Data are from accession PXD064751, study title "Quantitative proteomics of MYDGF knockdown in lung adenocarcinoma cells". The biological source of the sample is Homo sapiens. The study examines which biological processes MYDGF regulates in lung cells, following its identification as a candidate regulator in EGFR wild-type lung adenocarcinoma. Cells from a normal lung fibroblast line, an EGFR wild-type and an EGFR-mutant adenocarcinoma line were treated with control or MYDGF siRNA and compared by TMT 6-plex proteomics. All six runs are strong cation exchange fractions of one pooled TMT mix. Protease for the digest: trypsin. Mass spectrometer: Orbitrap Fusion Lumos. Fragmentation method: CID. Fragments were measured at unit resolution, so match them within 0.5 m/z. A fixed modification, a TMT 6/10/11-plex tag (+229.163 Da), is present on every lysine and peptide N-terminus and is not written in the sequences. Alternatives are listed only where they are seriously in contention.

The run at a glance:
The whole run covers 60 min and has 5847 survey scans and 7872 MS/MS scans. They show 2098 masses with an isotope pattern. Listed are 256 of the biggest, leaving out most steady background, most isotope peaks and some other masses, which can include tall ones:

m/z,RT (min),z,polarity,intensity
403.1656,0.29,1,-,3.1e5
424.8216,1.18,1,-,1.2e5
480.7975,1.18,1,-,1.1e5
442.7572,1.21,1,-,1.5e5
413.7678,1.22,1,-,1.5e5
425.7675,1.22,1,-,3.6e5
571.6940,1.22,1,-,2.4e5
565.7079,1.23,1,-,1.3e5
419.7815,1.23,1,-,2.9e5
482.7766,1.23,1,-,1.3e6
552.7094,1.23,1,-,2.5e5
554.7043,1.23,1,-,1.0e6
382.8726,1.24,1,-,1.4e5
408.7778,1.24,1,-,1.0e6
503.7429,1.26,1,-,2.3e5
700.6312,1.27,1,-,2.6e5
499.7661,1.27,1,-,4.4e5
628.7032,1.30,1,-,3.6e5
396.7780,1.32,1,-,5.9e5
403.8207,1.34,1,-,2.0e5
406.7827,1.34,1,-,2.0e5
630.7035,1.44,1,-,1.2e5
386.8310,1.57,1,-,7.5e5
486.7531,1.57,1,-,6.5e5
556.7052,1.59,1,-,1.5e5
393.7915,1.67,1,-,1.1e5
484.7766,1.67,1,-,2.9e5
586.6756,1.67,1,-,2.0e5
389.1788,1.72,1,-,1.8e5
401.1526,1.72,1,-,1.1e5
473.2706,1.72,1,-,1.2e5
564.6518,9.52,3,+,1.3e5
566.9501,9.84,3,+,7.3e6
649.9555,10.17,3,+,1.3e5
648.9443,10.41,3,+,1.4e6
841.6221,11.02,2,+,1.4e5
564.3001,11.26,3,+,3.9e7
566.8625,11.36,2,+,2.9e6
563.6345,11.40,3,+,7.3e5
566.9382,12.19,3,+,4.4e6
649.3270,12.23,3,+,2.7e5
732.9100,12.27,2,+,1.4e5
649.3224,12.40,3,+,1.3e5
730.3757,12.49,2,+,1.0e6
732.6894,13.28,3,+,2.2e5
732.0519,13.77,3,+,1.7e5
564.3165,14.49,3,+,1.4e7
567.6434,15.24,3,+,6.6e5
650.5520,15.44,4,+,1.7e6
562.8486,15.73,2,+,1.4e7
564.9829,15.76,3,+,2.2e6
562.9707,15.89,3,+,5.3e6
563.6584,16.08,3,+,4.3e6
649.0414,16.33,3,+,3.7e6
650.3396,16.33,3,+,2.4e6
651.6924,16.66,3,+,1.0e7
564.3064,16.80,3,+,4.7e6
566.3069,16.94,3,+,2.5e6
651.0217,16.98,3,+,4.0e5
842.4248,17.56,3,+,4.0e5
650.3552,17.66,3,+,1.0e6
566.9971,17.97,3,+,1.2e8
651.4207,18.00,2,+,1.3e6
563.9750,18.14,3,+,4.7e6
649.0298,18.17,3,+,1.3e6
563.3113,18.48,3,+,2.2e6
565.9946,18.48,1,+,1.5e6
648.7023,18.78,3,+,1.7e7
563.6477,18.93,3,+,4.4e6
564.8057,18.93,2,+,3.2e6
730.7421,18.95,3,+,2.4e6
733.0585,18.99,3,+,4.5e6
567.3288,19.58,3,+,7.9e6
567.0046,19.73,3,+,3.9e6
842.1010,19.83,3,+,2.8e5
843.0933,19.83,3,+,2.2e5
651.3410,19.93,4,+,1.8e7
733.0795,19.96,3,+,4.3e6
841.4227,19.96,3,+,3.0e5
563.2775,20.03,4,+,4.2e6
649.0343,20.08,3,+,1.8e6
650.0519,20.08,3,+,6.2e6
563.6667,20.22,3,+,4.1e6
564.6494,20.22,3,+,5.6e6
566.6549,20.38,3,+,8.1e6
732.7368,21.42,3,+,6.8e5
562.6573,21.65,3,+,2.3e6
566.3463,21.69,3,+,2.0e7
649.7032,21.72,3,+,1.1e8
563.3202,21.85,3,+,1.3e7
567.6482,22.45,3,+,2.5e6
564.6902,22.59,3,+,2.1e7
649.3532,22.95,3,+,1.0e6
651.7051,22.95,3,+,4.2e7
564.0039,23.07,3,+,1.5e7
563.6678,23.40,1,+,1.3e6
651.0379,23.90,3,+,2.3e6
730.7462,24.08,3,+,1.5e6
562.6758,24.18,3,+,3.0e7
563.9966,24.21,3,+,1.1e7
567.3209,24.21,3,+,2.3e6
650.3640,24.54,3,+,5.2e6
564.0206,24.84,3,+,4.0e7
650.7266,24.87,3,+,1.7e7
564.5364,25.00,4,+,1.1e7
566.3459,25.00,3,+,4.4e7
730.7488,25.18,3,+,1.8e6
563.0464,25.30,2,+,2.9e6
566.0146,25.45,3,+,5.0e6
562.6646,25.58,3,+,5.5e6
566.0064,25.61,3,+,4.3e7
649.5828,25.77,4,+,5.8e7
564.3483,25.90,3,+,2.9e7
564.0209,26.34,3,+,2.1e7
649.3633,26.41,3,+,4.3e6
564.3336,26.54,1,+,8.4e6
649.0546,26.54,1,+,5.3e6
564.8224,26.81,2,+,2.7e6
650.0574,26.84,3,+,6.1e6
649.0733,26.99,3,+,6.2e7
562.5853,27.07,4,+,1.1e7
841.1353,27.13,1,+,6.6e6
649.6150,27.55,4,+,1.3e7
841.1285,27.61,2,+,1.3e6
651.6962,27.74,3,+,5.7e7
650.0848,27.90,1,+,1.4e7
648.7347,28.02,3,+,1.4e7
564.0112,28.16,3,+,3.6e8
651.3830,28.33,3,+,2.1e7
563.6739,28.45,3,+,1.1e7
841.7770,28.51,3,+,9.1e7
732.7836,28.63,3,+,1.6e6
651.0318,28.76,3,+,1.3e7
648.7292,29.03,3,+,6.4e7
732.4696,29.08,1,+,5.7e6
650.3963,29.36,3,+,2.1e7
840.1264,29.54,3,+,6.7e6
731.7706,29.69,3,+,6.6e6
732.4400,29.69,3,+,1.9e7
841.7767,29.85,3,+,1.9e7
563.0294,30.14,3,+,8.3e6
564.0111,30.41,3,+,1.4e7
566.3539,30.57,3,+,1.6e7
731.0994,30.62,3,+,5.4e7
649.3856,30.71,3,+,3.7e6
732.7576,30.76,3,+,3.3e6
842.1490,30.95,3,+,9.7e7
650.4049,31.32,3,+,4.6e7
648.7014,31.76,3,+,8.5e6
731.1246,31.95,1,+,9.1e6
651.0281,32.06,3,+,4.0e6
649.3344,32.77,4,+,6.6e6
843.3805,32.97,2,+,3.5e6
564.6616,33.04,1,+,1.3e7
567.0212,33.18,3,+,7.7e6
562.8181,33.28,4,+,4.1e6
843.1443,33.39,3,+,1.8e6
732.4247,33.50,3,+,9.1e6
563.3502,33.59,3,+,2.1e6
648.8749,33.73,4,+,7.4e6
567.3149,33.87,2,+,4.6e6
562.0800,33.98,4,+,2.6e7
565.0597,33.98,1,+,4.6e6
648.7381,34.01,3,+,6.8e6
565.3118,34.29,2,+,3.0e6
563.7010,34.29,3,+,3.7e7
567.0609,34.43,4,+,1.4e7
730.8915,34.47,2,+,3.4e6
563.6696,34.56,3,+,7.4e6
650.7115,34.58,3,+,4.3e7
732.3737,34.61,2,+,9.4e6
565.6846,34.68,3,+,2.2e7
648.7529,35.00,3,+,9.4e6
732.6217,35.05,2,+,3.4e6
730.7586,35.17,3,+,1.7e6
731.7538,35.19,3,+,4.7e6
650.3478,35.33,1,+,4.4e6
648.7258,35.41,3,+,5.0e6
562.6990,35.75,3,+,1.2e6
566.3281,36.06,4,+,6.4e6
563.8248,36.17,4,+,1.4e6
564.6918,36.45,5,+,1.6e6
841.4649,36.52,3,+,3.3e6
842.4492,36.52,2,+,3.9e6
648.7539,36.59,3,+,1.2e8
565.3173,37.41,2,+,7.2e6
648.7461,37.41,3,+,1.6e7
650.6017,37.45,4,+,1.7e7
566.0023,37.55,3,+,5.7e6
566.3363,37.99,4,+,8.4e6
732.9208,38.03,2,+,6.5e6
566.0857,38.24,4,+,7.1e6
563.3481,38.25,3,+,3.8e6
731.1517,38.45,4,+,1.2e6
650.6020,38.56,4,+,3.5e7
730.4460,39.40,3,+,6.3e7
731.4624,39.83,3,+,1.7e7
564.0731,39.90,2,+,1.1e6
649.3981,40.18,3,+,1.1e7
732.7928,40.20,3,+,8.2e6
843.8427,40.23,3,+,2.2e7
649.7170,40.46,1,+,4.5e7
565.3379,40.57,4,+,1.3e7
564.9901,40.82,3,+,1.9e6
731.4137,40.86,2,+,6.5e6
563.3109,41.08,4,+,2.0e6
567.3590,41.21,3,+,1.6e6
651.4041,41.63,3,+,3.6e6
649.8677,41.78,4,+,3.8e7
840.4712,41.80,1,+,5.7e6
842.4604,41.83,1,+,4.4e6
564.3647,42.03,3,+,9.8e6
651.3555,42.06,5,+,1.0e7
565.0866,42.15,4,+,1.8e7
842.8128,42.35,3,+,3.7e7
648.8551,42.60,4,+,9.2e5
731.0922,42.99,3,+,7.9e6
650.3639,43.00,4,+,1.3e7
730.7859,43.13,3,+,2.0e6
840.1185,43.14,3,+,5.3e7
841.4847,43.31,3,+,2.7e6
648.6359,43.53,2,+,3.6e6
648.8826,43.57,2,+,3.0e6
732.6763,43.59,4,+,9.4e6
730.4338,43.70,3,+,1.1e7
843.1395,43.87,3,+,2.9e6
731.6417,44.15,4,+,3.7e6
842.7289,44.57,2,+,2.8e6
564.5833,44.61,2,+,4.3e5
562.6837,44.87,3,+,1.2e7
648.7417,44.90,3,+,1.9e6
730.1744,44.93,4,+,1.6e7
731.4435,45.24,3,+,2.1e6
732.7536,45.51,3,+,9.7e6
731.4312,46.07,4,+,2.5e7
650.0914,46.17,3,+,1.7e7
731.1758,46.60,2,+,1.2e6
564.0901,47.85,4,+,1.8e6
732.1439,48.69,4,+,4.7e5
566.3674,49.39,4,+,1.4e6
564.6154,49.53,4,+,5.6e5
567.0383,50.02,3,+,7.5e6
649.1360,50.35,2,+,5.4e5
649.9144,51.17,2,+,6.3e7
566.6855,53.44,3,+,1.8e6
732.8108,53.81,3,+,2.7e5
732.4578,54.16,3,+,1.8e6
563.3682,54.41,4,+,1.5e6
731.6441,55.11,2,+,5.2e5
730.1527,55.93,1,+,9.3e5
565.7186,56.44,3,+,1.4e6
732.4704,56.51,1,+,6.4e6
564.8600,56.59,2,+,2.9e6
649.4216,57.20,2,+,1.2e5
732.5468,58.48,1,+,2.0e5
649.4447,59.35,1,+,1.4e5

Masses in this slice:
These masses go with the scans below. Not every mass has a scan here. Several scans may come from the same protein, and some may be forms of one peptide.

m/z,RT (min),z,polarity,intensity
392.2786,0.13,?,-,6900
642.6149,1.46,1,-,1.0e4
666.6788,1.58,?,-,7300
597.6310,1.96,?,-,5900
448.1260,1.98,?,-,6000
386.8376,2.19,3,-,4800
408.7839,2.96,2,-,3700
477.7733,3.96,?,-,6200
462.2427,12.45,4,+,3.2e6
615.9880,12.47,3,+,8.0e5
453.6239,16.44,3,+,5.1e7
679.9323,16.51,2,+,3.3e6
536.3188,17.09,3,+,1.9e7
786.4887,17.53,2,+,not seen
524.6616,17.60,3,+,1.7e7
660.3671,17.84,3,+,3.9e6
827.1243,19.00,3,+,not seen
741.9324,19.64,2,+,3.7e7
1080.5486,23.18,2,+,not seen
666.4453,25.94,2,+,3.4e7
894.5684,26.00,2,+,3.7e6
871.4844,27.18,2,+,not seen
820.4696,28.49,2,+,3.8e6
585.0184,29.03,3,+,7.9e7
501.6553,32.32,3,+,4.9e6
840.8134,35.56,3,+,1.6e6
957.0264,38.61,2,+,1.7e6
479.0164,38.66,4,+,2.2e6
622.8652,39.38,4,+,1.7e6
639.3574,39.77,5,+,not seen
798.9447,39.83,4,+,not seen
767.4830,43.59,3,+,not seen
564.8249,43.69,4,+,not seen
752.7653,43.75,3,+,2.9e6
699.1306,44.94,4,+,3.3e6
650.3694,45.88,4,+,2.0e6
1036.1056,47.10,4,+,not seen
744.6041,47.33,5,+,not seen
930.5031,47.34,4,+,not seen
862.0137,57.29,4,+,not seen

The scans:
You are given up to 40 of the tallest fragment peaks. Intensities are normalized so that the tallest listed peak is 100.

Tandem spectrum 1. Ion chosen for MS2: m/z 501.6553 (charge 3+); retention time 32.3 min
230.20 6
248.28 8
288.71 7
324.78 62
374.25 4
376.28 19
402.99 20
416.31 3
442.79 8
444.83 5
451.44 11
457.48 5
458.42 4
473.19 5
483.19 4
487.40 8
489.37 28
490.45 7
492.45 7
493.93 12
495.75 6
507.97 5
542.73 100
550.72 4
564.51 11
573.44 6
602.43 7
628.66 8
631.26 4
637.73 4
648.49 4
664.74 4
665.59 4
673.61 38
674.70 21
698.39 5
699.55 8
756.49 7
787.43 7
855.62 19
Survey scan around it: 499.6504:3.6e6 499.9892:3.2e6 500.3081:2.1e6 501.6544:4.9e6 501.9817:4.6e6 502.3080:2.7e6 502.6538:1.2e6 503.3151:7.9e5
Interpretation: RFDVGPILK
Assignment confidence: almost certain, 99%
Source protein: Methionyl-tRNA formyltransferase, mitochondrial (MTFMT, Q96DP5)
Marked peaks:
* 324.78 = b3^2+
* 374.25 = b4^2+
* 376.28 = y1
* 402.99 = b5^2+
* 451.44 = b6^2+
* 489.37 = y2
* 490.45 = y2 iso1
* 507.97 = b7^2+
* 564.51 = b8^2+
* 602.43 = y3
* 648.49 = b3
* 699.55 = y4
* 756.49 = y5
* 787.43 = b5-NH3
* 855.62 = y6

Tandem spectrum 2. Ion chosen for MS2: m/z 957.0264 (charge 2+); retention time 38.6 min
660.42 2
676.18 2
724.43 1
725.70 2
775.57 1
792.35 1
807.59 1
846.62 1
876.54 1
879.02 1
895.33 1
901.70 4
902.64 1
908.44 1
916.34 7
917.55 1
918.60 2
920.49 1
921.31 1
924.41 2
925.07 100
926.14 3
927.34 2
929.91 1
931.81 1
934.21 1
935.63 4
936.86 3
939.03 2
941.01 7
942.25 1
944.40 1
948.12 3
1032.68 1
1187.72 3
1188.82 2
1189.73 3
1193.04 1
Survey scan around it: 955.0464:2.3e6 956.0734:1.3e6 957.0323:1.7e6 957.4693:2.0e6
Interpretation: FLREWVESM(+15.99)GGK
Assignment confidence: about even, 60%
Alternative assignments: something else, about even, 40%
Source protein: Putative protein FAM10A5 (ST13P5, Q8NFI4) (or a close relative), if the peptide is right
Marked peaks:
* 948.12 = precursor-H2O^2+
* 1189.73 = b7

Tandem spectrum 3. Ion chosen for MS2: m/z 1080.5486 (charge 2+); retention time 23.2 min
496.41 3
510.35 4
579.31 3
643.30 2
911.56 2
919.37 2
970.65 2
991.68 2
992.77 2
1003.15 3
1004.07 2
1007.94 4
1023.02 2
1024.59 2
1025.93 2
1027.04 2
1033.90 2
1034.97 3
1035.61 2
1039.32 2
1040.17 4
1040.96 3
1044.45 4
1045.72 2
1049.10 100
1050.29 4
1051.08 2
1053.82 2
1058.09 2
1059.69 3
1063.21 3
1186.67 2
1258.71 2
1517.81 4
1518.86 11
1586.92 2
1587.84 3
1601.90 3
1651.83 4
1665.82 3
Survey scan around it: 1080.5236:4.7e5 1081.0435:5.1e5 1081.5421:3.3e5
Interpretation: HEM(+15.99)PPHIYAITDTAYR
Assignment confidence: highly likely, 90%
Source protein: Myosin-9 (MYH9, P35579)
Marked peaks:
* 496.41 = b2
* 510.35 = y4
* 1059.69 = a7
* 1518.86 = b11-NH3

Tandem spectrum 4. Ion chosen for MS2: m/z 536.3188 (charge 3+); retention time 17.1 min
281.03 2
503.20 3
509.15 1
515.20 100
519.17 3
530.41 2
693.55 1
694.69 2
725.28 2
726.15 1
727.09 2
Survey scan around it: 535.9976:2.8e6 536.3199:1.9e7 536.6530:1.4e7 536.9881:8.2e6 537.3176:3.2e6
Interpretation: VNREIVSGM(+15.99)K
Assignment confidence: about even, 60%
Alternative assignments: something else, about even, 40%
Source protein: Rho GDP-dissociation inhibitor 1 (ARHGDIA, P52565), if the peptide is right
Marked peaks:
* 530.41 = precursor-H2O^3+

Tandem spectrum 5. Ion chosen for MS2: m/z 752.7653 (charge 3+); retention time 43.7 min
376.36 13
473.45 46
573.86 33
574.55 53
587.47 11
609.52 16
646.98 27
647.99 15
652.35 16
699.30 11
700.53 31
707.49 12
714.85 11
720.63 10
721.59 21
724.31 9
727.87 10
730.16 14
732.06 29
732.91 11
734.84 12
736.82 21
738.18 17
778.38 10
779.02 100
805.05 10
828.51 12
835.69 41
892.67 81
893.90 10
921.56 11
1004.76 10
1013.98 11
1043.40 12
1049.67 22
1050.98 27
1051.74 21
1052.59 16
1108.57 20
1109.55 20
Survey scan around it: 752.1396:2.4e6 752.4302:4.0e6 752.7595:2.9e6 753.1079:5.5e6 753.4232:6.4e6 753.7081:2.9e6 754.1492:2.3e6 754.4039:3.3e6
Interpretation: FKYYSFFDLNPK
Assignment confidence: almost certain, 99%
Source protein: Fermitin family homolog 2 (FERMT2, Q96AC1) (or a close relative)
Marked peaks:
* 376.36 = y1
* 473.45 = y2
* 574.55 = b5^2+
* 587.47 = y3
* 700.53 = y4
* 721.59 = b7^2+
* 779.02 = b8^2+
* 835.69 = b9^2+
* 892.67 = b10^2+
* 1109.55 = y7

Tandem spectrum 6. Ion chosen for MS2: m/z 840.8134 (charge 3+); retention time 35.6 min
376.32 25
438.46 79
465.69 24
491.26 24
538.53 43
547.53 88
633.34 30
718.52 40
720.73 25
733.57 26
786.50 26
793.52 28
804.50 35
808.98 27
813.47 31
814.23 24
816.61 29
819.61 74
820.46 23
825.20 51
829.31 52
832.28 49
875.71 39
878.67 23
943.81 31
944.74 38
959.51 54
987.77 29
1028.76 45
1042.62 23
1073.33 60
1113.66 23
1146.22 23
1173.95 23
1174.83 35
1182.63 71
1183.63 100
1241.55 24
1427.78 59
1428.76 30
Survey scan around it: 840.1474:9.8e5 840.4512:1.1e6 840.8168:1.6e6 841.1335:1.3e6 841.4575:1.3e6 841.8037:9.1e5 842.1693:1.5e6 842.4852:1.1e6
Interpretation: NFINNPLAQADW(+31.99)AAKK
Assignment confidence: highly likely, 90%
Source protein: Myosin-9 (MYH9, P35579)
Marked peaks:
* 376.32 = y1
* 438.46 = y4^2+
* 491.26 = b2
* 547.53 = y5^2+
* 718.52 = b4
* 733.57 = y2
* 786.50 = y3-H2O
* 804.50 = y3
* 832.28 = b5
* 875.71 = y4
* 959.51 = y13^2+
* 1042.62 = b7
* 1073.33 = b15^2+
* 1113.66 = b8
* 1241.55 = b9
* 1427.78 = b11
* 1428.76 = b11 iso1

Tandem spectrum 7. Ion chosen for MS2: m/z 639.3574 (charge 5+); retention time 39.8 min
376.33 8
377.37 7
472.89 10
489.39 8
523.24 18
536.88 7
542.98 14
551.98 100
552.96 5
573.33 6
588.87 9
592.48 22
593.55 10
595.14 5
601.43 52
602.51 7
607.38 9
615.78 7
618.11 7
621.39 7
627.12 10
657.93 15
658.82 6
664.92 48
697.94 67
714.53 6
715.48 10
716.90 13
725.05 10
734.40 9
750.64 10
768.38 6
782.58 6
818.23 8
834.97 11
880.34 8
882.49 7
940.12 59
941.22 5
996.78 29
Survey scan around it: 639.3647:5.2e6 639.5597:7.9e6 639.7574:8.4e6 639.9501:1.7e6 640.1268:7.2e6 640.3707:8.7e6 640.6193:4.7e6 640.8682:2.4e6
Interpretation: YLDIPKM(+15.99)LDAEDIVGTARPDEK
Assignment confidence: almost certain, 99%
Source protein: Alpha-actinin-1 (ACTN1, P12814)
Marked peaks:
* 376.33 = y1
* 472.89 = y6^2+
* 523.24 = y7^2+
* 551.98 = y8^2+
* 595.14 = b6^2+
* 601.43 = y9^2+
* 621.39 = b3
* 657.93 = y10^2+
* 715.48 = y11^2+
* 725.05 = b8^2+
* 734.40 = b4
* 818.23 = b10^2+
* 882.49 = b11^2+
* 940.12 = b12^2+ or b21^3+
* 996.78 = b13^2+

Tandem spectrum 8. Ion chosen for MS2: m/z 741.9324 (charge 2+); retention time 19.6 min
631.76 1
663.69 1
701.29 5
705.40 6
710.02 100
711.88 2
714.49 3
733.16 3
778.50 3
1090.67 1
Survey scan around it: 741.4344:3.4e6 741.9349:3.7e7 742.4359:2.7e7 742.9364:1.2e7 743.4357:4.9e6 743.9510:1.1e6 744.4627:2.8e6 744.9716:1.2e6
Interpretation: VFNDM(+15.99)KVR
Assignment confidence: highly likely, 90%
Source protein: Cofilin-1 (CFL1, P23528) (or a close relative)
Marked peaks:
* 705.40 = b4
* 733.16 = precursor-H2O^2+
* 778.50 = y4

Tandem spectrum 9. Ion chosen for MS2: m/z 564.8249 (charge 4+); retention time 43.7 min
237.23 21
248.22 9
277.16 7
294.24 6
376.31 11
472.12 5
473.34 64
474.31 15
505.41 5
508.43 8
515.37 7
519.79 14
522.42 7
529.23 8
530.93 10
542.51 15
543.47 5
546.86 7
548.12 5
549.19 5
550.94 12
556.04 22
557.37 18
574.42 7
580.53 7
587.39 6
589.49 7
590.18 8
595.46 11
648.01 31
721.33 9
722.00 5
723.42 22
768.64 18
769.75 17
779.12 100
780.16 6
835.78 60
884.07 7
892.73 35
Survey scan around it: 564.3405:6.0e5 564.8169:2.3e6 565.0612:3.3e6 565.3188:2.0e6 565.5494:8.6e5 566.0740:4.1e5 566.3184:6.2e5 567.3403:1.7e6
Same neutral mass as scan 5, at another charge and at about the same time. The peaks in common include scan 5's b5^2+, b7^2+, b8^2+, b9^2+, b10^2+, y1, y2 and y3.
Interpretation: FKYYSFFDLNPK
Assignment confidence: almost certain, 99%
Source protein: Fermitin family homolog 2 (FERMT2, Q96AC1) (or a close relative)
Marked peaks:
* 237.23 = y2^2+
* 294.24 = y3^2+
* 376.31 = y1
* 473.34 = y2
* 474.31 = y2 iso1
* 530.93 = b4^2+
* 574.42 = b5^2+
* 587.39 = y3
* 648.01 = b6^2+
* 721.33 = b7^2+
* 779.12 = b8^2+
* 835.78 = b9^2+
* 892.73 = b10^2+

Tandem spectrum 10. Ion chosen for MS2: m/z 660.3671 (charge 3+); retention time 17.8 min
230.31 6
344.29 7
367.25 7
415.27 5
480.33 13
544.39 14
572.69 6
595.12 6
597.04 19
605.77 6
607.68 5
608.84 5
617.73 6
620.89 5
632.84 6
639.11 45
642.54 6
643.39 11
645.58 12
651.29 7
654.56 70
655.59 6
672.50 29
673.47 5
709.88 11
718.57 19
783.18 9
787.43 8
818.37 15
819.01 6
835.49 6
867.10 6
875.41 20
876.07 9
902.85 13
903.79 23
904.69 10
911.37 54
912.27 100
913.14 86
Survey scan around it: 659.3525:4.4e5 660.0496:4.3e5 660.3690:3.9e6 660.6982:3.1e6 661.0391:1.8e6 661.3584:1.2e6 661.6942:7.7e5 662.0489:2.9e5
Interpretation: NAEQYKD(-18.01)QADK
Assignment confidence: more likely than not, 75%
Alternative assignments: NAEQYKDQAD(-18.01)K, less likely, 15%
The site of the modification is ambiguous.
Source protein: Myosin-9 (MYH9, P35579)
Marked peaks (best match):
* 344.29 = b1
* 415.27 = b2
* 544.39 = b3
* 597.04 = b6^2+
* 645.58 = b7^2+ or y7-H2O^2+
* 672.50 = b4 or y4-H2O
* 718.57 = y8^2+
* 783.18 = y9^2+
* 787.43 = y5
* 818.37 = y10^2+ or b5-NH3
* 835.49 = b5

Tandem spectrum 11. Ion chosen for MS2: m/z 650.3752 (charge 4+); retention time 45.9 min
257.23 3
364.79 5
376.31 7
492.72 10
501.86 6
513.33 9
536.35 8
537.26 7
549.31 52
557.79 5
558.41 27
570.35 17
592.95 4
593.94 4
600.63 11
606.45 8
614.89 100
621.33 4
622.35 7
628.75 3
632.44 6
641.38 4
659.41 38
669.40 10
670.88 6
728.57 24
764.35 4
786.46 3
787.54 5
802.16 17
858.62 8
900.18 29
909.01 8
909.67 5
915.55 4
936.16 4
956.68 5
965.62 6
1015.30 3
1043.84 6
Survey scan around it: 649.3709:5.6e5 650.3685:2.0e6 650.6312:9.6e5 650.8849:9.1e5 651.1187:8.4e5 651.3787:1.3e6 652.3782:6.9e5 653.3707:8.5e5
Interpretation: QRVDVEDLGVDFLTIVGHK
Assignment confidence: almost certain, 99%
Source protein: Selenocysteine lyase (SCLY, Q96I15)
Marked peaks:
* 257.23 = y2^2+
* 364.79 = b4^2+
* 376.31 = y1
* 513.33 = y2
* 536.35 = b7^2+
* 570.35 = y3
* 592.95 = b8^2+
* 669.40 = y4
* 728.57 = b11^2+ or b4
* 802.16 = b12^2+
* 858.62 = b13^2+
* 900.18 = b14-H2O^2+
* 909.01 = b14^2+
* 936.16 = y15^2+
* 965.62 = b15^2+
* 1015.30 = b16^2+

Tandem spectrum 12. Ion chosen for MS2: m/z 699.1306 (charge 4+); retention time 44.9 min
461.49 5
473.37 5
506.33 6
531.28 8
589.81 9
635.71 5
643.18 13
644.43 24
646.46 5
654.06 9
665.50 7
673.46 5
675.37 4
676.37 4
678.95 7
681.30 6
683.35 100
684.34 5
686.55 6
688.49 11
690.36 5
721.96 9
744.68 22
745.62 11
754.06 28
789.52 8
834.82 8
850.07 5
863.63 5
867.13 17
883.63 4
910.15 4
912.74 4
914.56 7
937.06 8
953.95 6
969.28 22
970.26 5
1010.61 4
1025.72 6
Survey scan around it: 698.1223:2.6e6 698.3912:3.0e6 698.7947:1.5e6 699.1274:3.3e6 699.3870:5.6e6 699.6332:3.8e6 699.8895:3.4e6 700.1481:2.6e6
Interpretation: M(+15.99)RFIQAWQSLPEFGITHFIAR
Assignment confidence: almost certain, 99%
Source protein: Fermitin family homolog 2 (FERMT2, Q96AC1)
Marked peaks:
* 506.33 = y4
* 589.81 = b7^2+
* 643.18 = y5
* 644.43 = y11^2+
* 654.06 = b8^2+
* 744.68 = y13^2+ or y6
* 754.06 = b10^2+
* 867.13 = b12^2+
* 914.56 = y8
* 937.06 = y16^2+
* 969.28 = b14^2+
* 1025.72 = b15^2+

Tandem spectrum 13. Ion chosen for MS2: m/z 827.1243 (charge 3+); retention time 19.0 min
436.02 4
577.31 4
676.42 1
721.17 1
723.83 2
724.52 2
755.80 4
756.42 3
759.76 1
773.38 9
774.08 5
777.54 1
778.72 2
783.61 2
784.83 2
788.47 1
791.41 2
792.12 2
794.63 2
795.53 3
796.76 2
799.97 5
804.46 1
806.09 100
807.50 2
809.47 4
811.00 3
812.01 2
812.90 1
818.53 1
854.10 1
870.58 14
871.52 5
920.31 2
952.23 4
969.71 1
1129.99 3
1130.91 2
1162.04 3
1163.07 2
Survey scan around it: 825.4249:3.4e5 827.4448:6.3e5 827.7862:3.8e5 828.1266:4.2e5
Interpretation: EW(+31.99)VESM(+15.99)GGKVPPATQK
Assignment confidence: about even, 40%
Alternative assignments: something else, about even, 60%
Source protein: Putative protein FAM10A5 (ST13P5, Q8NFI4) (or a close relative), if the peptide is right
Marked peaks:
* 436.02 = y6^2+
* 773.38 = y5
* 794.63 = y11^2+
* 870.58 = y6
* 871.52 = y6 iso1
* 952.23 = y14^2+

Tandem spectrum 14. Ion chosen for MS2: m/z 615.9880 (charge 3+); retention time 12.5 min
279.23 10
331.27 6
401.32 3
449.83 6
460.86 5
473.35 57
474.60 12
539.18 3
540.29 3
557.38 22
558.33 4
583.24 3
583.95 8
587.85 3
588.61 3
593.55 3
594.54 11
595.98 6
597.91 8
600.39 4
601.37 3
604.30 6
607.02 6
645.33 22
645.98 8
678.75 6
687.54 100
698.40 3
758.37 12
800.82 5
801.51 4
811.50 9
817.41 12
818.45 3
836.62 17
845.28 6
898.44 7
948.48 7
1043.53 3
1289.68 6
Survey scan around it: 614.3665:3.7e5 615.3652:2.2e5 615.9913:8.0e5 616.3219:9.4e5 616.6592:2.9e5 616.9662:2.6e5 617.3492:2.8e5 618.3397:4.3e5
Interpretation: QDPQLHPEDPERR
Assignment confidence: almost certain, 99%
Source protein: Large ribosomal subunit protein bL28m (MRPL28, Q13084)
Marked peaks:
* 279.23 = y4^2+
* 331.27 = y2
* 401.32 = y6^2+
* 449.83 = y7^2+
* 473.35 = b2
* 540.29 = y4-NH3
* 557.38 = y4
* 558.33 = y4 iso1
* 587.85 = b8^2+
* 645.33 = b9^2+
* 687.54 = y11^2+
* 698.40 = b4
* 758.37 = b11^2+
* 801.51 = y6
* 811.50 = b5
* 836.62 = b12^2+
* 898.44 = y7
* 948.48 = b6
* 1289.68 = b9

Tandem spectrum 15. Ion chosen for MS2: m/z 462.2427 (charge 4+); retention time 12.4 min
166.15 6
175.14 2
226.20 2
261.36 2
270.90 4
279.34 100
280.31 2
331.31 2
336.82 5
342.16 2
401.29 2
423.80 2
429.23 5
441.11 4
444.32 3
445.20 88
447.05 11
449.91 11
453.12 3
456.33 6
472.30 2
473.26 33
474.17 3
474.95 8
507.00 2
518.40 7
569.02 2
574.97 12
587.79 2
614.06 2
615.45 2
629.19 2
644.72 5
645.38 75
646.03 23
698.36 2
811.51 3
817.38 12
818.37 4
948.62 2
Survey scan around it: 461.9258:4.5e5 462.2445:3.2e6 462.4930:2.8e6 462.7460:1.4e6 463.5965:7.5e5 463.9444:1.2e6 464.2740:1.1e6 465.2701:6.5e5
Same neutral mass as scan 14, at another charge and at about the same time. Shared peaks include scan 14's b4, b5, b6, b9^2+, y2, y4^2+, y6^2+ and y7^2+.
Interpretation: QDPQLHPEDPERR
Assignment confidence: almost certain, 99%
Source protein: Large ribosomal subunit protein bL28m (MRPL28, Q13084)
Marked peaks:
* 166.15 = y2^2+
* 175.14 = y1
* 279.34 = y4^2+
* 331.31 = y2
* 336.82 = y5^2+
* 401.29 = y6^2+
* 445.20 = a2
* 449.91 = y7^2+
* 456.33 = b2-NH3
* 473.26 = b2
* 474.17 = b2 iso1
* 474.95 = b6^2+
* 518.40 = y8^2+
* 574.97 = y9^2+
* 645.38 = b9^2+
* 698.36 = b4
* 811.51 = b5
* 948.62 = b6

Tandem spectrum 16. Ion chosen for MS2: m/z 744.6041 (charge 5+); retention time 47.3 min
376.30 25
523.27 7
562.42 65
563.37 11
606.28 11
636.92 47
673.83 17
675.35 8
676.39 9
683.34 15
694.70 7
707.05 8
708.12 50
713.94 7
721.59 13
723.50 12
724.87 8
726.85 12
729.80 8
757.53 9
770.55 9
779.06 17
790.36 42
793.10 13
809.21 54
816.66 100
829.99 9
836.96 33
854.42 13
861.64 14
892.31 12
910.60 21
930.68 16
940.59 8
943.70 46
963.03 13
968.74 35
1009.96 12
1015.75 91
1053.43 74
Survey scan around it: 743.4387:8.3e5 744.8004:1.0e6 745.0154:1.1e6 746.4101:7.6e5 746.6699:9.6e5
Interpretation: NM(+15.99)DPLNDNIATLLHQSSDKFVSELWK
Assignment confidence: almost certain, 99%
Source protein: Myosin-9 (MYH9, P35579)
Marked peaks:
* 376.30 = y1
* 523.27 = b7^2+
* 562.42 = y2
* 563.37 = y2 iso1
* 606.28 = b3
* 721.59 = y14^3+
* 793.10 = y16^3+
* 816.66 = b5 or y17^3+
* 854.42 = y18^3+
* 861.64 = b19^3+
* 930.68 = b6 or y20^3+
* 943.70 = b21^3+
* 968.74 = b15^2+
* 1015.75 = b23^3+
* 1053.43 = b24^3+

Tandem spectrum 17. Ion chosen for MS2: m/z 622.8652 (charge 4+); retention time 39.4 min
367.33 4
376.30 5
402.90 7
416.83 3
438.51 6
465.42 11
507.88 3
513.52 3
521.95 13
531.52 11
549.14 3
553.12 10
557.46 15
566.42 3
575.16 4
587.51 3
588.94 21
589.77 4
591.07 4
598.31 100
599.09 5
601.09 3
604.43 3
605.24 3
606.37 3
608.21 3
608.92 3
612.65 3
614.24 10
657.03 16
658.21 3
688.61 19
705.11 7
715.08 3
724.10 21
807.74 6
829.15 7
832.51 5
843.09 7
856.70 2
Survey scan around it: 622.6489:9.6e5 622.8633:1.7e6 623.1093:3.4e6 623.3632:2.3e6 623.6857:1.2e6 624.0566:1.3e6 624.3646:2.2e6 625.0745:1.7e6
Against scan 6, this peptide measures about 31.99 Da lighter. Shared peaks include that scan's b5 and y1. Moved by the same mass, divided by the ion's charge: scan 6's y5^2+ to 531.52.
Interpretation: NFINNPLAQADWAAKK
Assignment confidence: almost certain, 99%
Source protein: Myosin-9 (MYH9, P35579)
Marked peaks:
* 376.30 = y1
* 465.42 = b6^2+
* 521.95 = b7^2+
* 531.52 = y5^2+
* 553.12 = y11^3+
* 557.46 = b8^2+
* 588.94 = y6^2+
* 604.43 = b3
* 657.03 = b10^2+
* 688.61 = y8^2+
* 724.10 = y9^2+
* 829.15 = y11^2+
* 832.51 = b5

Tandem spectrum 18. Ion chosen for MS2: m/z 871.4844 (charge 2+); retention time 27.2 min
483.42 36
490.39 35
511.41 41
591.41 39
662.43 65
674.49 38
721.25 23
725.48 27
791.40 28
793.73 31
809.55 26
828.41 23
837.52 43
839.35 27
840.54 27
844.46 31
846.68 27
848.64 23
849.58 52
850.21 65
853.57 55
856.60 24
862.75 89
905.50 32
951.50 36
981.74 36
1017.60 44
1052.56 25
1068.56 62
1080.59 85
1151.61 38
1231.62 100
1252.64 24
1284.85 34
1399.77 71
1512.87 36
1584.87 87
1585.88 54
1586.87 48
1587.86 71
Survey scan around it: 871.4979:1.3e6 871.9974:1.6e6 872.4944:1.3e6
Interpretation: IS(-18.01)VYYNEATGGK
Assignment confidence: highly likely, 90%
Source protein: Tubulin beta chain (TUBB, P07437)
Marked peaks:
* 483.42 = a3
* 490.39 = y3
* 511.41 = b3
* 591.41 = y4
* 662.43 = y5
* 674.49 = b4
* 791.40 = y6
* 809.55 = a5
* 837.52 = b5
* 862.75 = precursor-H2O^2+
* 905.50 = y7
* 951.50 = b6
* 1052.56 = a7
* 1068.56 = y8
* 1080.59 = b7
* 1151.61 = b8
* 1231.62 = y9
* 1252.64 = b9
* 1399.77 = y11

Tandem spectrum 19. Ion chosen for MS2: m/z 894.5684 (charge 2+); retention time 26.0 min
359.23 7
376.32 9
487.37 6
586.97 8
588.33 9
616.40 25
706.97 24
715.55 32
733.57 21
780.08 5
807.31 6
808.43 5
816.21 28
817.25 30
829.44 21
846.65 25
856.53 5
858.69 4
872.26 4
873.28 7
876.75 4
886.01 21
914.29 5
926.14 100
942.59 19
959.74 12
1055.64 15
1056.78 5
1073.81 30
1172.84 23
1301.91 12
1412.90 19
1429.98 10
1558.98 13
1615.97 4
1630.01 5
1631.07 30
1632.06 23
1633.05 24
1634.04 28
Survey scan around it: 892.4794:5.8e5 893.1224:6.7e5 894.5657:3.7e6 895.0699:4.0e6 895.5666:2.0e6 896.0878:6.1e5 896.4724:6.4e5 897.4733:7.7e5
Interpretation: EQEVNILKK
Assignment confidence: almost certain, 99%
Source protein: Myosin-9 (MYH9, P35579)
Marked peaks:
* 359.23 = b1
* 376.32 = y1
* 487.37 = b2
* 586.97 = y6^2+
* 588.33 = a3
* 616.40 = b3
* 733.57 = y2
* 829.44 = b5
* 846.65 = y3
* 942.59 = b6
* 959.74 = y4
* 1055.64 = b7
* 1073.81 = y5
* 1172.84 = y6
* 1301.91 = y7
* 1412.90 = b8
* 1429.98 = y8

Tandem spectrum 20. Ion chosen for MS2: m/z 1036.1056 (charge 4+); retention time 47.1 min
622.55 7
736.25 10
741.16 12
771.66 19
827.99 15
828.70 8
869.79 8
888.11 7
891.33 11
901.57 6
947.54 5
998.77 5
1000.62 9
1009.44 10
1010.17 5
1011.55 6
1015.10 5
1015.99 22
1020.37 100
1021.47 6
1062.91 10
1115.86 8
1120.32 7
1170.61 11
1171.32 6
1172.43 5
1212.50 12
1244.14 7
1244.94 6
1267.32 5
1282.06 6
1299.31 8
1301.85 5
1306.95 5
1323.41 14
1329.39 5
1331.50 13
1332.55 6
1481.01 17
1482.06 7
Interpretation: LVESKVELNALM(+15.99)TDETISNVPILILGNKIDR
Assignment confidence: almost certain, 99%
Source protein: Small COPII coat GTPase SAR1A (SAR1A, Q9NR31)
Marked peaks:
* 622.55 = b7^2+
* 736.25 = b9^2+
* 741.16 = y11^2+
* 771.66 = b10^2+
* 1015.99 = b5
* 1062.91 = y17^2+
* 1115.86 = b16-H2O^2+
* 1120.32 = y18^2+
* 1244.14 = b7
* 1282.06 = b19^2+
* 1331.50 = b20^2+
* 1481.01 = y11
* 1482.06 = y11 iso1

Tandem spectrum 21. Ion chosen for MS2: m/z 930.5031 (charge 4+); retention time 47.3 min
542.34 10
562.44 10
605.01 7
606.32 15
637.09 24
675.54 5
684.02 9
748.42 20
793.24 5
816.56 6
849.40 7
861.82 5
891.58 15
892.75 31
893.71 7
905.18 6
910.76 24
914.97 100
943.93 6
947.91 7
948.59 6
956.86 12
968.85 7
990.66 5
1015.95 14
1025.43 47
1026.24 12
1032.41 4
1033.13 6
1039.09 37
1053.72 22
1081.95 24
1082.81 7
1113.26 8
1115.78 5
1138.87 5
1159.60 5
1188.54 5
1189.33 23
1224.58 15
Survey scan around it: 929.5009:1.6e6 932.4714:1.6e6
Interpretation: NM(+15.99)DPLNDNIATLLHQSSDKFVSELWK
Assignment confidence: almost certain, 99%
Source protein: Myosin-9 (MYH9, P35579)
Marked peaks:
* 562.44 = y2
* 606.32 = b3
* 637.09 = b9^2+
* 675.54 = y3
* 684.02 = y13^3+
* 816.56 = b5
* 891.58 = y5
* 910.76 = b20^3+
* 956.86 = y12^2+
* 990.66 = y6
* 1015.95 = b23^3+ or y13-H2O^2+
* 1025.43 = y13^2+
* 1081.95 = y14^2+
* 1113.26 = b18^2+
* 1159.60 = b8
* 1224.58 = y17^2+

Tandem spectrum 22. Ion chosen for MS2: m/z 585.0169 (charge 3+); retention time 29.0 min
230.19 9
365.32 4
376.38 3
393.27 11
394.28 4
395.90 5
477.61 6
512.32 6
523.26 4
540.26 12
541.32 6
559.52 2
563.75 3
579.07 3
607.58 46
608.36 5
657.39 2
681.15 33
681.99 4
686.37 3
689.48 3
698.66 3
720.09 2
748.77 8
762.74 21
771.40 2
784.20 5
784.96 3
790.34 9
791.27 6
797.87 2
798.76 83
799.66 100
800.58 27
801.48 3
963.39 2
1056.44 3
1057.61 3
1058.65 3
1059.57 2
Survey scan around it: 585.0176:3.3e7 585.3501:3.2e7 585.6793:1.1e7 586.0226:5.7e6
Interpretation: YFPYYGKK
Assignment confidence: almost certain, 98%
Source protein: Sodium/potassium-transporting ATPase subunit beta-3 (ATP1B3, P54709) (or a close relative)
Marked peaks:
* 365.32 = a1
* 376.38 = y1
* 393.27 = b1
* 394.28 = b1 iso1
* 395.90 = y3^2+
* 477.61 = y4^2+
* 512.32 = a2
* 540.26 = b2
* 579.07 = precursor-H2O^3+
* 607.58 = y6^2+
* 681.15 = y7^2+
* 689.48 = b7^2+
* 790.34 = y3
* 791.27 = y3 iso1
* 963.39 = b5

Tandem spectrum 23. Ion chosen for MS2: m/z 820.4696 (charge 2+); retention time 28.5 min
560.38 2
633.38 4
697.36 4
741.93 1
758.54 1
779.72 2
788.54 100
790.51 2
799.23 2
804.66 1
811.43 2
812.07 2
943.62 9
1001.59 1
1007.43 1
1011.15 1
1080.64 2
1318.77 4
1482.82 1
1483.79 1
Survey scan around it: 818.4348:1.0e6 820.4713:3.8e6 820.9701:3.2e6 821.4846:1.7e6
Interpretation: KLQDVFEM(+15.99)R
Assignment confidence: highly likely, 90%
Source protein: Bromodomain-containing protein 4 (BRD4, O60885) (or a close relative)
Marked peaks:
* 697.36 = y5
* 943.62 = b4
* 1318.77 = b7

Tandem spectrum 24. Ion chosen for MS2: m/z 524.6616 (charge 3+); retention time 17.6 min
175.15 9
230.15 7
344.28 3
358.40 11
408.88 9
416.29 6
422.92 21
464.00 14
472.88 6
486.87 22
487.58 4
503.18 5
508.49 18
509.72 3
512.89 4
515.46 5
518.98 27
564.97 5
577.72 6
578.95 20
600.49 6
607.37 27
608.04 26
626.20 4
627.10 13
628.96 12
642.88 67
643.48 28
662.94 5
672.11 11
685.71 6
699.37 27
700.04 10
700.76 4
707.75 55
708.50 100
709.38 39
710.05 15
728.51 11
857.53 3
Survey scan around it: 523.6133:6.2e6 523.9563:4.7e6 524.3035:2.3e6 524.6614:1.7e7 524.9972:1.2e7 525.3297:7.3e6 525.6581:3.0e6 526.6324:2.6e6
Interpretation: QKEQAIGAIR
Assignment confidence: almost certain, 99%
Source protein: UPF0488 protein C8orf33 (C8orf33, Q9H7E9)
Marked peaks:
* 175.15 = y1
* 358.40 = b1 or b2^2+
* 416.29 = y4
* 422.92 = b3^2+
* 486.87 = b4^2+
* 518.98 = precursor-H2O^3+
* 578.95 = b6^2+
* 600.49 = y6
* 607.37 = b7^2+
* 642.88 = b8^2+
* 699.37 = b9^2+
* 728.51 = y7
* 857.53 = y8

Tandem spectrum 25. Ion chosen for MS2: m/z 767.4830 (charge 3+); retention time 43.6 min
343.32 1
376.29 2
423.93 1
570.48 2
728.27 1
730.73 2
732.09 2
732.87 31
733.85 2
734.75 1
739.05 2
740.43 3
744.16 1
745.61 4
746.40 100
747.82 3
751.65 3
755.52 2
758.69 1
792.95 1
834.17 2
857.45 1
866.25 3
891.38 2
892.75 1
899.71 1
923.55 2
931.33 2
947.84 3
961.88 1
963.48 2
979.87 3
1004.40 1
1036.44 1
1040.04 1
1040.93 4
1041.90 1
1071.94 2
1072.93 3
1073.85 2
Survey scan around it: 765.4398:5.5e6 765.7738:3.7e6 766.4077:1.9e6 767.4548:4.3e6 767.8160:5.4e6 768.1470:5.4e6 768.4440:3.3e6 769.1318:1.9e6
Interpretation: IINPM(+15.99)GLLVEELKK
Assignment confidence: highly likely, 90%
Source protein: Large ribosomal subunit protein mL44 (MRPL44, Q9H9J2)
Marked peaks:
* 866.25 = y11^2+
* 979.87 = y13^2+

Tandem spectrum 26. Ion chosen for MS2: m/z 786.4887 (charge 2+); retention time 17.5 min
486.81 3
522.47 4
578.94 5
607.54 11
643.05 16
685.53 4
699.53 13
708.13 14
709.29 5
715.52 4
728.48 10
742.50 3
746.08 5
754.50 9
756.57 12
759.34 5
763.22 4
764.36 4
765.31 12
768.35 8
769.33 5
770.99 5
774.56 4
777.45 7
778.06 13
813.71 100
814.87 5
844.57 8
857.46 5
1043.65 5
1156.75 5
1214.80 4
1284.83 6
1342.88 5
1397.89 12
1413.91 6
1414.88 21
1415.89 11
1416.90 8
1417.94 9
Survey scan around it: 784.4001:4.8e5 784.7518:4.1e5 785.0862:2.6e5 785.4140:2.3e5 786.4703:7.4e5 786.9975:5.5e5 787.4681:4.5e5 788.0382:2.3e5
The same neutral mass as scan 24, at another charge and at about the same time. The peaks in common include that scan's b6^2+, b7^2+, b8^2+, b9^2+, y7 and y8.
Interpretation: QKEQAIGAIR
Assignment confidence: almost certain, 99%
Source protein: UPF0488 protein C8orf33 (C8orf33, Q9H7E9)
Marked peaks:
* 522.47 = b5^2+
* 578.94 = b6^2+
* 607.54 = b7^2+
* 643.05 = b8^2+
* 699.53 = b9^2+
* 715.52 = b2
* 728.48 = y7
* 777.45 = precursor-H2O^2+
* 844.57 = b3
* 857.46 = y8
* 1043.65 = b5
* 1156.75 = b6
* 1214.80 = y9
* 1284.83 = b8
* 1397.89 = b9

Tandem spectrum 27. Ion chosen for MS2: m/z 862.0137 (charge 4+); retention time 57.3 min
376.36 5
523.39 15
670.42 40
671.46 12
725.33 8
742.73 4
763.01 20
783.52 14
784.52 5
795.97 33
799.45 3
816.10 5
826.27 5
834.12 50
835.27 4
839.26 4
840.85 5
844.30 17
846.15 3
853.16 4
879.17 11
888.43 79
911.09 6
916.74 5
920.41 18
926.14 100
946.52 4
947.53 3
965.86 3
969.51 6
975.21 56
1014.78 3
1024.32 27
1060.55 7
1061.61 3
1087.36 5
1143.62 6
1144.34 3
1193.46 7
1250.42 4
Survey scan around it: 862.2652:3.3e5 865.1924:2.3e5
Interpretation: IVDLVKELDRDTVFALVNYIFFK
Assignment confidence: almost certain, 99%
Source protein: Alpha-1-antitrypsin (SERPINA1, P01009)
Marked peaks:
* 376.36 = y1
* 523.39 = y2
* 670.42 = y3 or b4
* 763.01 = b16^3+
* 783.52 = y4
* 784.52 = y4 iso1
* 795.97 = y11^2+ or b17^3+
* 834.12 = b18^3+
* 846.15 = y12^2+
* 888.43 = b19^3+
* 926.14 = y19^3+ or b20^3+
* 946.52 = y5
* 947.53 = y5 iso1
* 975.21 = b21^3+
* 1024.32 = b22^3+
* 1060.55 = y6
* 1061.61 = y6 iso1
* 1143.62 = b16^2+
* 1193.46 = b17^2+
* 1250.42 = b18^2+

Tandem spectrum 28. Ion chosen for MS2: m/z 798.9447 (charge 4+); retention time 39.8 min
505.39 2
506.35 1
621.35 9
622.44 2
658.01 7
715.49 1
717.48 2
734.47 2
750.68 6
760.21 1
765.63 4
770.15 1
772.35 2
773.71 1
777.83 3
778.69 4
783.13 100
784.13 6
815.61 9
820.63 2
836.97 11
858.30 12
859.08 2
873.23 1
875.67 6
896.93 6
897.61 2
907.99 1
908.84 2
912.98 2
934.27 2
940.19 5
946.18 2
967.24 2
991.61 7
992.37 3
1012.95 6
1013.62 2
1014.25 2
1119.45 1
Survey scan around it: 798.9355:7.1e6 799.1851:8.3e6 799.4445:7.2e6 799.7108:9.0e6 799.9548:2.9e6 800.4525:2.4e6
Interpretation: YLDIPKM(+15.99)LDAEDIVGTARPDEK
Assignment confidence: almost certain, 99%
Source protein: Alpha-actinin-1 (ACTN1, P12814)
Marked peaks:
* 505.39 = y2
* 621.35 = b3
* 622.44 = b3 iso1
* 658.01 = y10^2+
* 815.61 = y13^2+
* 858.30 = y19^3+

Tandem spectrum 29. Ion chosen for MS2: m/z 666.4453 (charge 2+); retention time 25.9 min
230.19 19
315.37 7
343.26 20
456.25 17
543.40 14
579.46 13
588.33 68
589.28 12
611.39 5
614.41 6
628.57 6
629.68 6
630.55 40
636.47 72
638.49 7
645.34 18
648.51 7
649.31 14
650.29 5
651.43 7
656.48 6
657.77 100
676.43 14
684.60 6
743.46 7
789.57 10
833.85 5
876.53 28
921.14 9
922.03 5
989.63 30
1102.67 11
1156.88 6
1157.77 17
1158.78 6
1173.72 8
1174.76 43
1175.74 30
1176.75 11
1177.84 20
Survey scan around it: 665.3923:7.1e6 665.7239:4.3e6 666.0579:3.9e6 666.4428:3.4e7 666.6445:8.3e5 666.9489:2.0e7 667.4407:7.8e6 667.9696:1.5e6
Interpretation: LLSISGKR
Assignment confidence: almost certain, 99%
Source protein: Nucleophosmin (NPM1, P06748)
Marked peaks:
* 315.37 = a1
* 343.26 = b1
* 456.25 = b2
* 543.40 = b3
* 579.46 = b7^2+
* 638.49 = b4-H2O
* 656.48 = b4
* 657.77 = precursor-H2O^2+
* 676.43 = y4
* 743.46 = b5
* 789.57 = y5
* 876.53 = y6
* 989.63 = y7
* 1157.77 = b7
* 1158.78 = b7 iso1

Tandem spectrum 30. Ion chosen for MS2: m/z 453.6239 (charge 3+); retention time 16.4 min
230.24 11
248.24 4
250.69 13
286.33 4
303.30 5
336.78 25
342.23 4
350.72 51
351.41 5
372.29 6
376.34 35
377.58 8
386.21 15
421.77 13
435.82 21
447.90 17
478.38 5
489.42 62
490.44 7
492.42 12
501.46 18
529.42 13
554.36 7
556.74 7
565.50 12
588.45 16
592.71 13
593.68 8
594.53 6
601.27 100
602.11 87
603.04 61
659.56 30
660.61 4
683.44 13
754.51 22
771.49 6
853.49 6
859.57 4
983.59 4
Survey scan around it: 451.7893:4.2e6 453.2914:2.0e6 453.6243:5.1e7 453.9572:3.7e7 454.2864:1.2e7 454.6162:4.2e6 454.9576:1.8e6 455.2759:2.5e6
Interpretation: NRAEAVLK
Assignment confidence: almost certain, 99%
Source protein: Ubiquitin-like modifier-activating enzyme 6 (UBA6, A0AVT1)
Marked peaks:
* 250.69 = b2^2+
* 286.33 = b3^2+
* 350.72 = b4^2+
* 376.34 = y1
* 421.77 = y6-NH3^2+ or y6-H2O^2+
* 435.82 = b6^2+
* 447.90 = precursor-H2O^3+
* 489.42 = y2
* 490.44 = y2 iso1
* 492.42 = b7^2+
* 554.36 = b3-NH3
* 588.45 = y3
* 659.56 = y4
* 660.61 = y4 iso1
* 683.44 = b4-NH3
* 771.49 = b5
* 853.49 = b6-NH3
* 859.57 = y6
* 983.59 = b7

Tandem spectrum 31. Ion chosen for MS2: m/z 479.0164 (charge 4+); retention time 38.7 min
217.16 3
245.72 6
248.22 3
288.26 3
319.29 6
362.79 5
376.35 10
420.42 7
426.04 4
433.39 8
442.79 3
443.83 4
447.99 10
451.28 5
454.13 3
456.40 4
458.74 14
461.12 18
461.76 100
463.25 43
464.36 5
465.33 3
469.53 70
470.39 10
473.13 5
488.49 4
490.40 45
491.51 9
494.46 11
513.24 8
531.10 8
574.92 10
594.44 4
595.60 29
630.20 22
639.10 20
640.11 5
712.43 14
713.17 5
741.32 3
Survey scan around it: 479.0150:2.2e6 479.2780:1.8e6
Interpretation: FLREWVESM(+15.99)GGK
Assignment confidence: almost certain, 99%
Source protein: Putative protein FAM10A5 (ST13P5, Q8NFI4) (or a close relative)
Marked peaks:
* 319.29 = y4^2+
* 362.79 = y5^2+
* 376.35 = y1
* 433.39 = y2
* 490.40 = y3 or b2
* 513.24 = y11^3+
* 531.10 = b6^2+
* 595.60 = b7^2+
* 630.20 = b8-H2O^2+
* 639.10 = b8^2+
* 712.43 = y10^2+ or b9^2+

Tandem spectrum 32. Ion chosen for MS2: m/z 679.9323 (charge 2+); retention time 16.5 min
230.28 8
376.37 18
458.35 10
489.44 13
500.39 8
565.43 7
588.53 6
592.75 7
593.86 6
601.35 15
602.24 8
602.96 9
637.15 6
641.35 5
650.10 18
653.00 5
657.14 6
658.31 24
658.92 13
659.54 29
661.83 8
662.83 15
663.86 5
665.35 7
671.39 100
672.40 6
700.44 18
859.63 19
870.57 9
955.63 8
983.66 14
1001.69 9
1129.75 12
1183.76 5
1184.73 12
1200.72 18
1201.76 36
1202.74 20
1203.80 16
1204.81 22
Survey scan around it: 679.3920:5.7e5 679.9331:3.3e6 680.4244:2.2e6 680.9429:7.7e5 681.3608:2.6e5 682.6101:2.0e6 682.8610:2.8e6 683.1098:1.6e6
The same neutral mass as scan 30, in a different charge state and at about the same time. Recurring here: that scan's b7, y1, y2, y3, y4 and y6.
Interpretation: NRAEAVLK
Assignment confidence: almost certain, 99%
Source protein: Ubiquitin-like modifier-activating enzyme 6 (UBA6, A0AVT1)
Marked peaks:
* 376.37 = y1
* 489.44 = y2
* 500.39 = b2
* 588.53 = y3
* 659.54 = y4
* 671.39 = precursor-H2O^2+
* 700.44 = b4
* 859.63 = y6
* 870.57 = b6
* 955.63 = a7
* 983.66 = b7

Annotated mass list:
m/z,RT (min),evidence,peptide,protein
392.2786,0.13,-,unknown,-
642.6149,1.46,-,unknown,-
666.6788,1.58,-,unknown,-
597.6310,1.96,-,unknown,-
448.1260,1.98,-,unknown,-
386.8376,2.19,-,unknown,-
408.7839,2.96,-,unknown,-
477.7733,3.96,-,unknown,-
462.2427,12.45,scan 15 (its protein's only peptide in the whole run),QDPQLHPEDPERR,MRPL28 (rests on one peptide)
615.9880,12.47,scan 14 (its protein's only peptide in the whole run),QDPQLHPEDPERR,MRPL28 (rests on one peptide)
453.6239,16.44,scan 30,NRAEAVLK,UBA6
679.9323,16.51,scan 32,NRAEAVLK,UBA6
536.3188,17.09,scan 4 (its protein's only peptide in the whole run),VNREIVSGM(+15.99)K (uncertain),"ARHGDIA, if the peptide is right (rests on one peptide)"
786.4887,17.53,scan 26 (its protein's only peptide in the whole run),QKEQAIGAIR,C8orf33 (rests on one peptide)
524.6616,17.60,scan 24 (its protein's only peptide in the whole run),QKEQAIGAIR,C8orf33 (rests on one peptide)
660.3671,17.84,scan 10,NAEQYKD(-18.01)QADK (site uncertain),MYH9
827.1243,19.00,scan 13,EW(+31.99)VESM(+15.99)GGKVPPATQK (only a guess),"ST13P5 (or a close relative), if the peptide is right"
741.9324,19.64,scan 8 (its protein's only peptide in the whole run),VFNDM(+15.99)KVR,CFL1 (or a close relative) (rests on one peptide)
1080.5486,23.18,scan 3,HEM(+15.99)PPHIYAITDTAYR,MYH9
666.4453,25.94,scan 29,LLSISGKR,NPM1
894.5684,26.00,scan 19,EQEVNILKK,MYH9
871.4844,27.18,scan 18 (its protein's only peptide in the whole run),IS(-18.01)VYYNEATGGK,TUBB (rests on one peptide)
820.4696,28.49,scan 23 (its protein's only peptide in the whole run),KLQDVFEM(+15.99)R,BRD4 (or a close relative) (rests on one peptide)
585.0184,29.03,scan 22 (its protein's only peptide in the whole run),YFPYYGKK,ATP1B3 (or a close relative) (rests on one peptide)
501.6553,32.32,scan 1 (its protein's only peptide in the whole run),RFDVGPILK,MTFMT (rests on one peptide)
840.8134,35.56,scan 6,NFINNPLAQADW(+31.99)AAKK,MYH9
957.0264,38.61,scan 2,FLREWVESM(+15.99)GGK (uncertain),"ST13P5 (or a close relative), if the peptide is right"
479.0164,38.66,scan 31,FLREWVESM(+15.99)GGK,ST13P5 (or a close relative)
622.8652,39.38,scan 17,NFINNPLAQADWAAKK,MYH9
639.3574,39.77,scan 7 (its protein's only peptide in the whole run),YLDIPKM(+15.99)LDAEDIVGTARPDEK,ACTN1 (rests on one peptide)
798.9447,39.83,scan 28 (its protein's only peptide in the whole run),YLDIPKM(+15.99)LDAEDIVGTARPDEK,ACTN1 (rests on one peptide)
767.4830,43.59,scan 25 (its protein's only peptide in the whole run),IINPM(+15.99)GLLVEELKK,MRPL44 (rests on one peptide)
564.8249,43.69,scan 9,FKYYSFFDLNPK,FERMT2 (or a close relative)
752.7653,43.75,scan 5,FKYYSFFDLNPK,FERMT2 (or a close relative)
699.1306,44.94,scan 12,M(+15.99)RFIQAWQSLPEFGITHFIAR,FERMT2
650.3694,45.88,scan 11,QRVDVEDLGVDFLTIVGHK,SCLY
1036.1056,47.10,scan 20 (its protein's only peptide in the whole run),LVESKVELNALM(+15.99)TDETISNVPILILGNKIDR,SAR1A (rests on one peptide)
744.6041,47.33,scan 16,NM(+15.99)DPLNDNIATLLHQSSDKFVSELWK,MYH9
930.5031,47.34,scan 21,NM(+15.99)DPLNDNIATLLHQSSDKFVSELWK,MYH9
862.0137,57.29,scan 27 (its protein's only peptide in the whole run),IVDLVKELDRDTVFALVNYIFFK,SERPINA1 (rests on one peptide)

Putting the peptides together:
- Scans 3, 6, 10, 16, 17, 19 and 21: 5 peptides of Myosin-9 (MYH9, P35579). These scans cover residues 15-30, 144-159, 588-613, 1166-1174 and 1857-1867 of its 1960 residues.
- Scans 5, 9 and 12: 2 peptides of Fermitin family homolog 2 (FERMT2, Q96AC1). These scans cover residues 274-285 and 556-576 of its 680 residues. 1 of the peptides could also come from a close relative.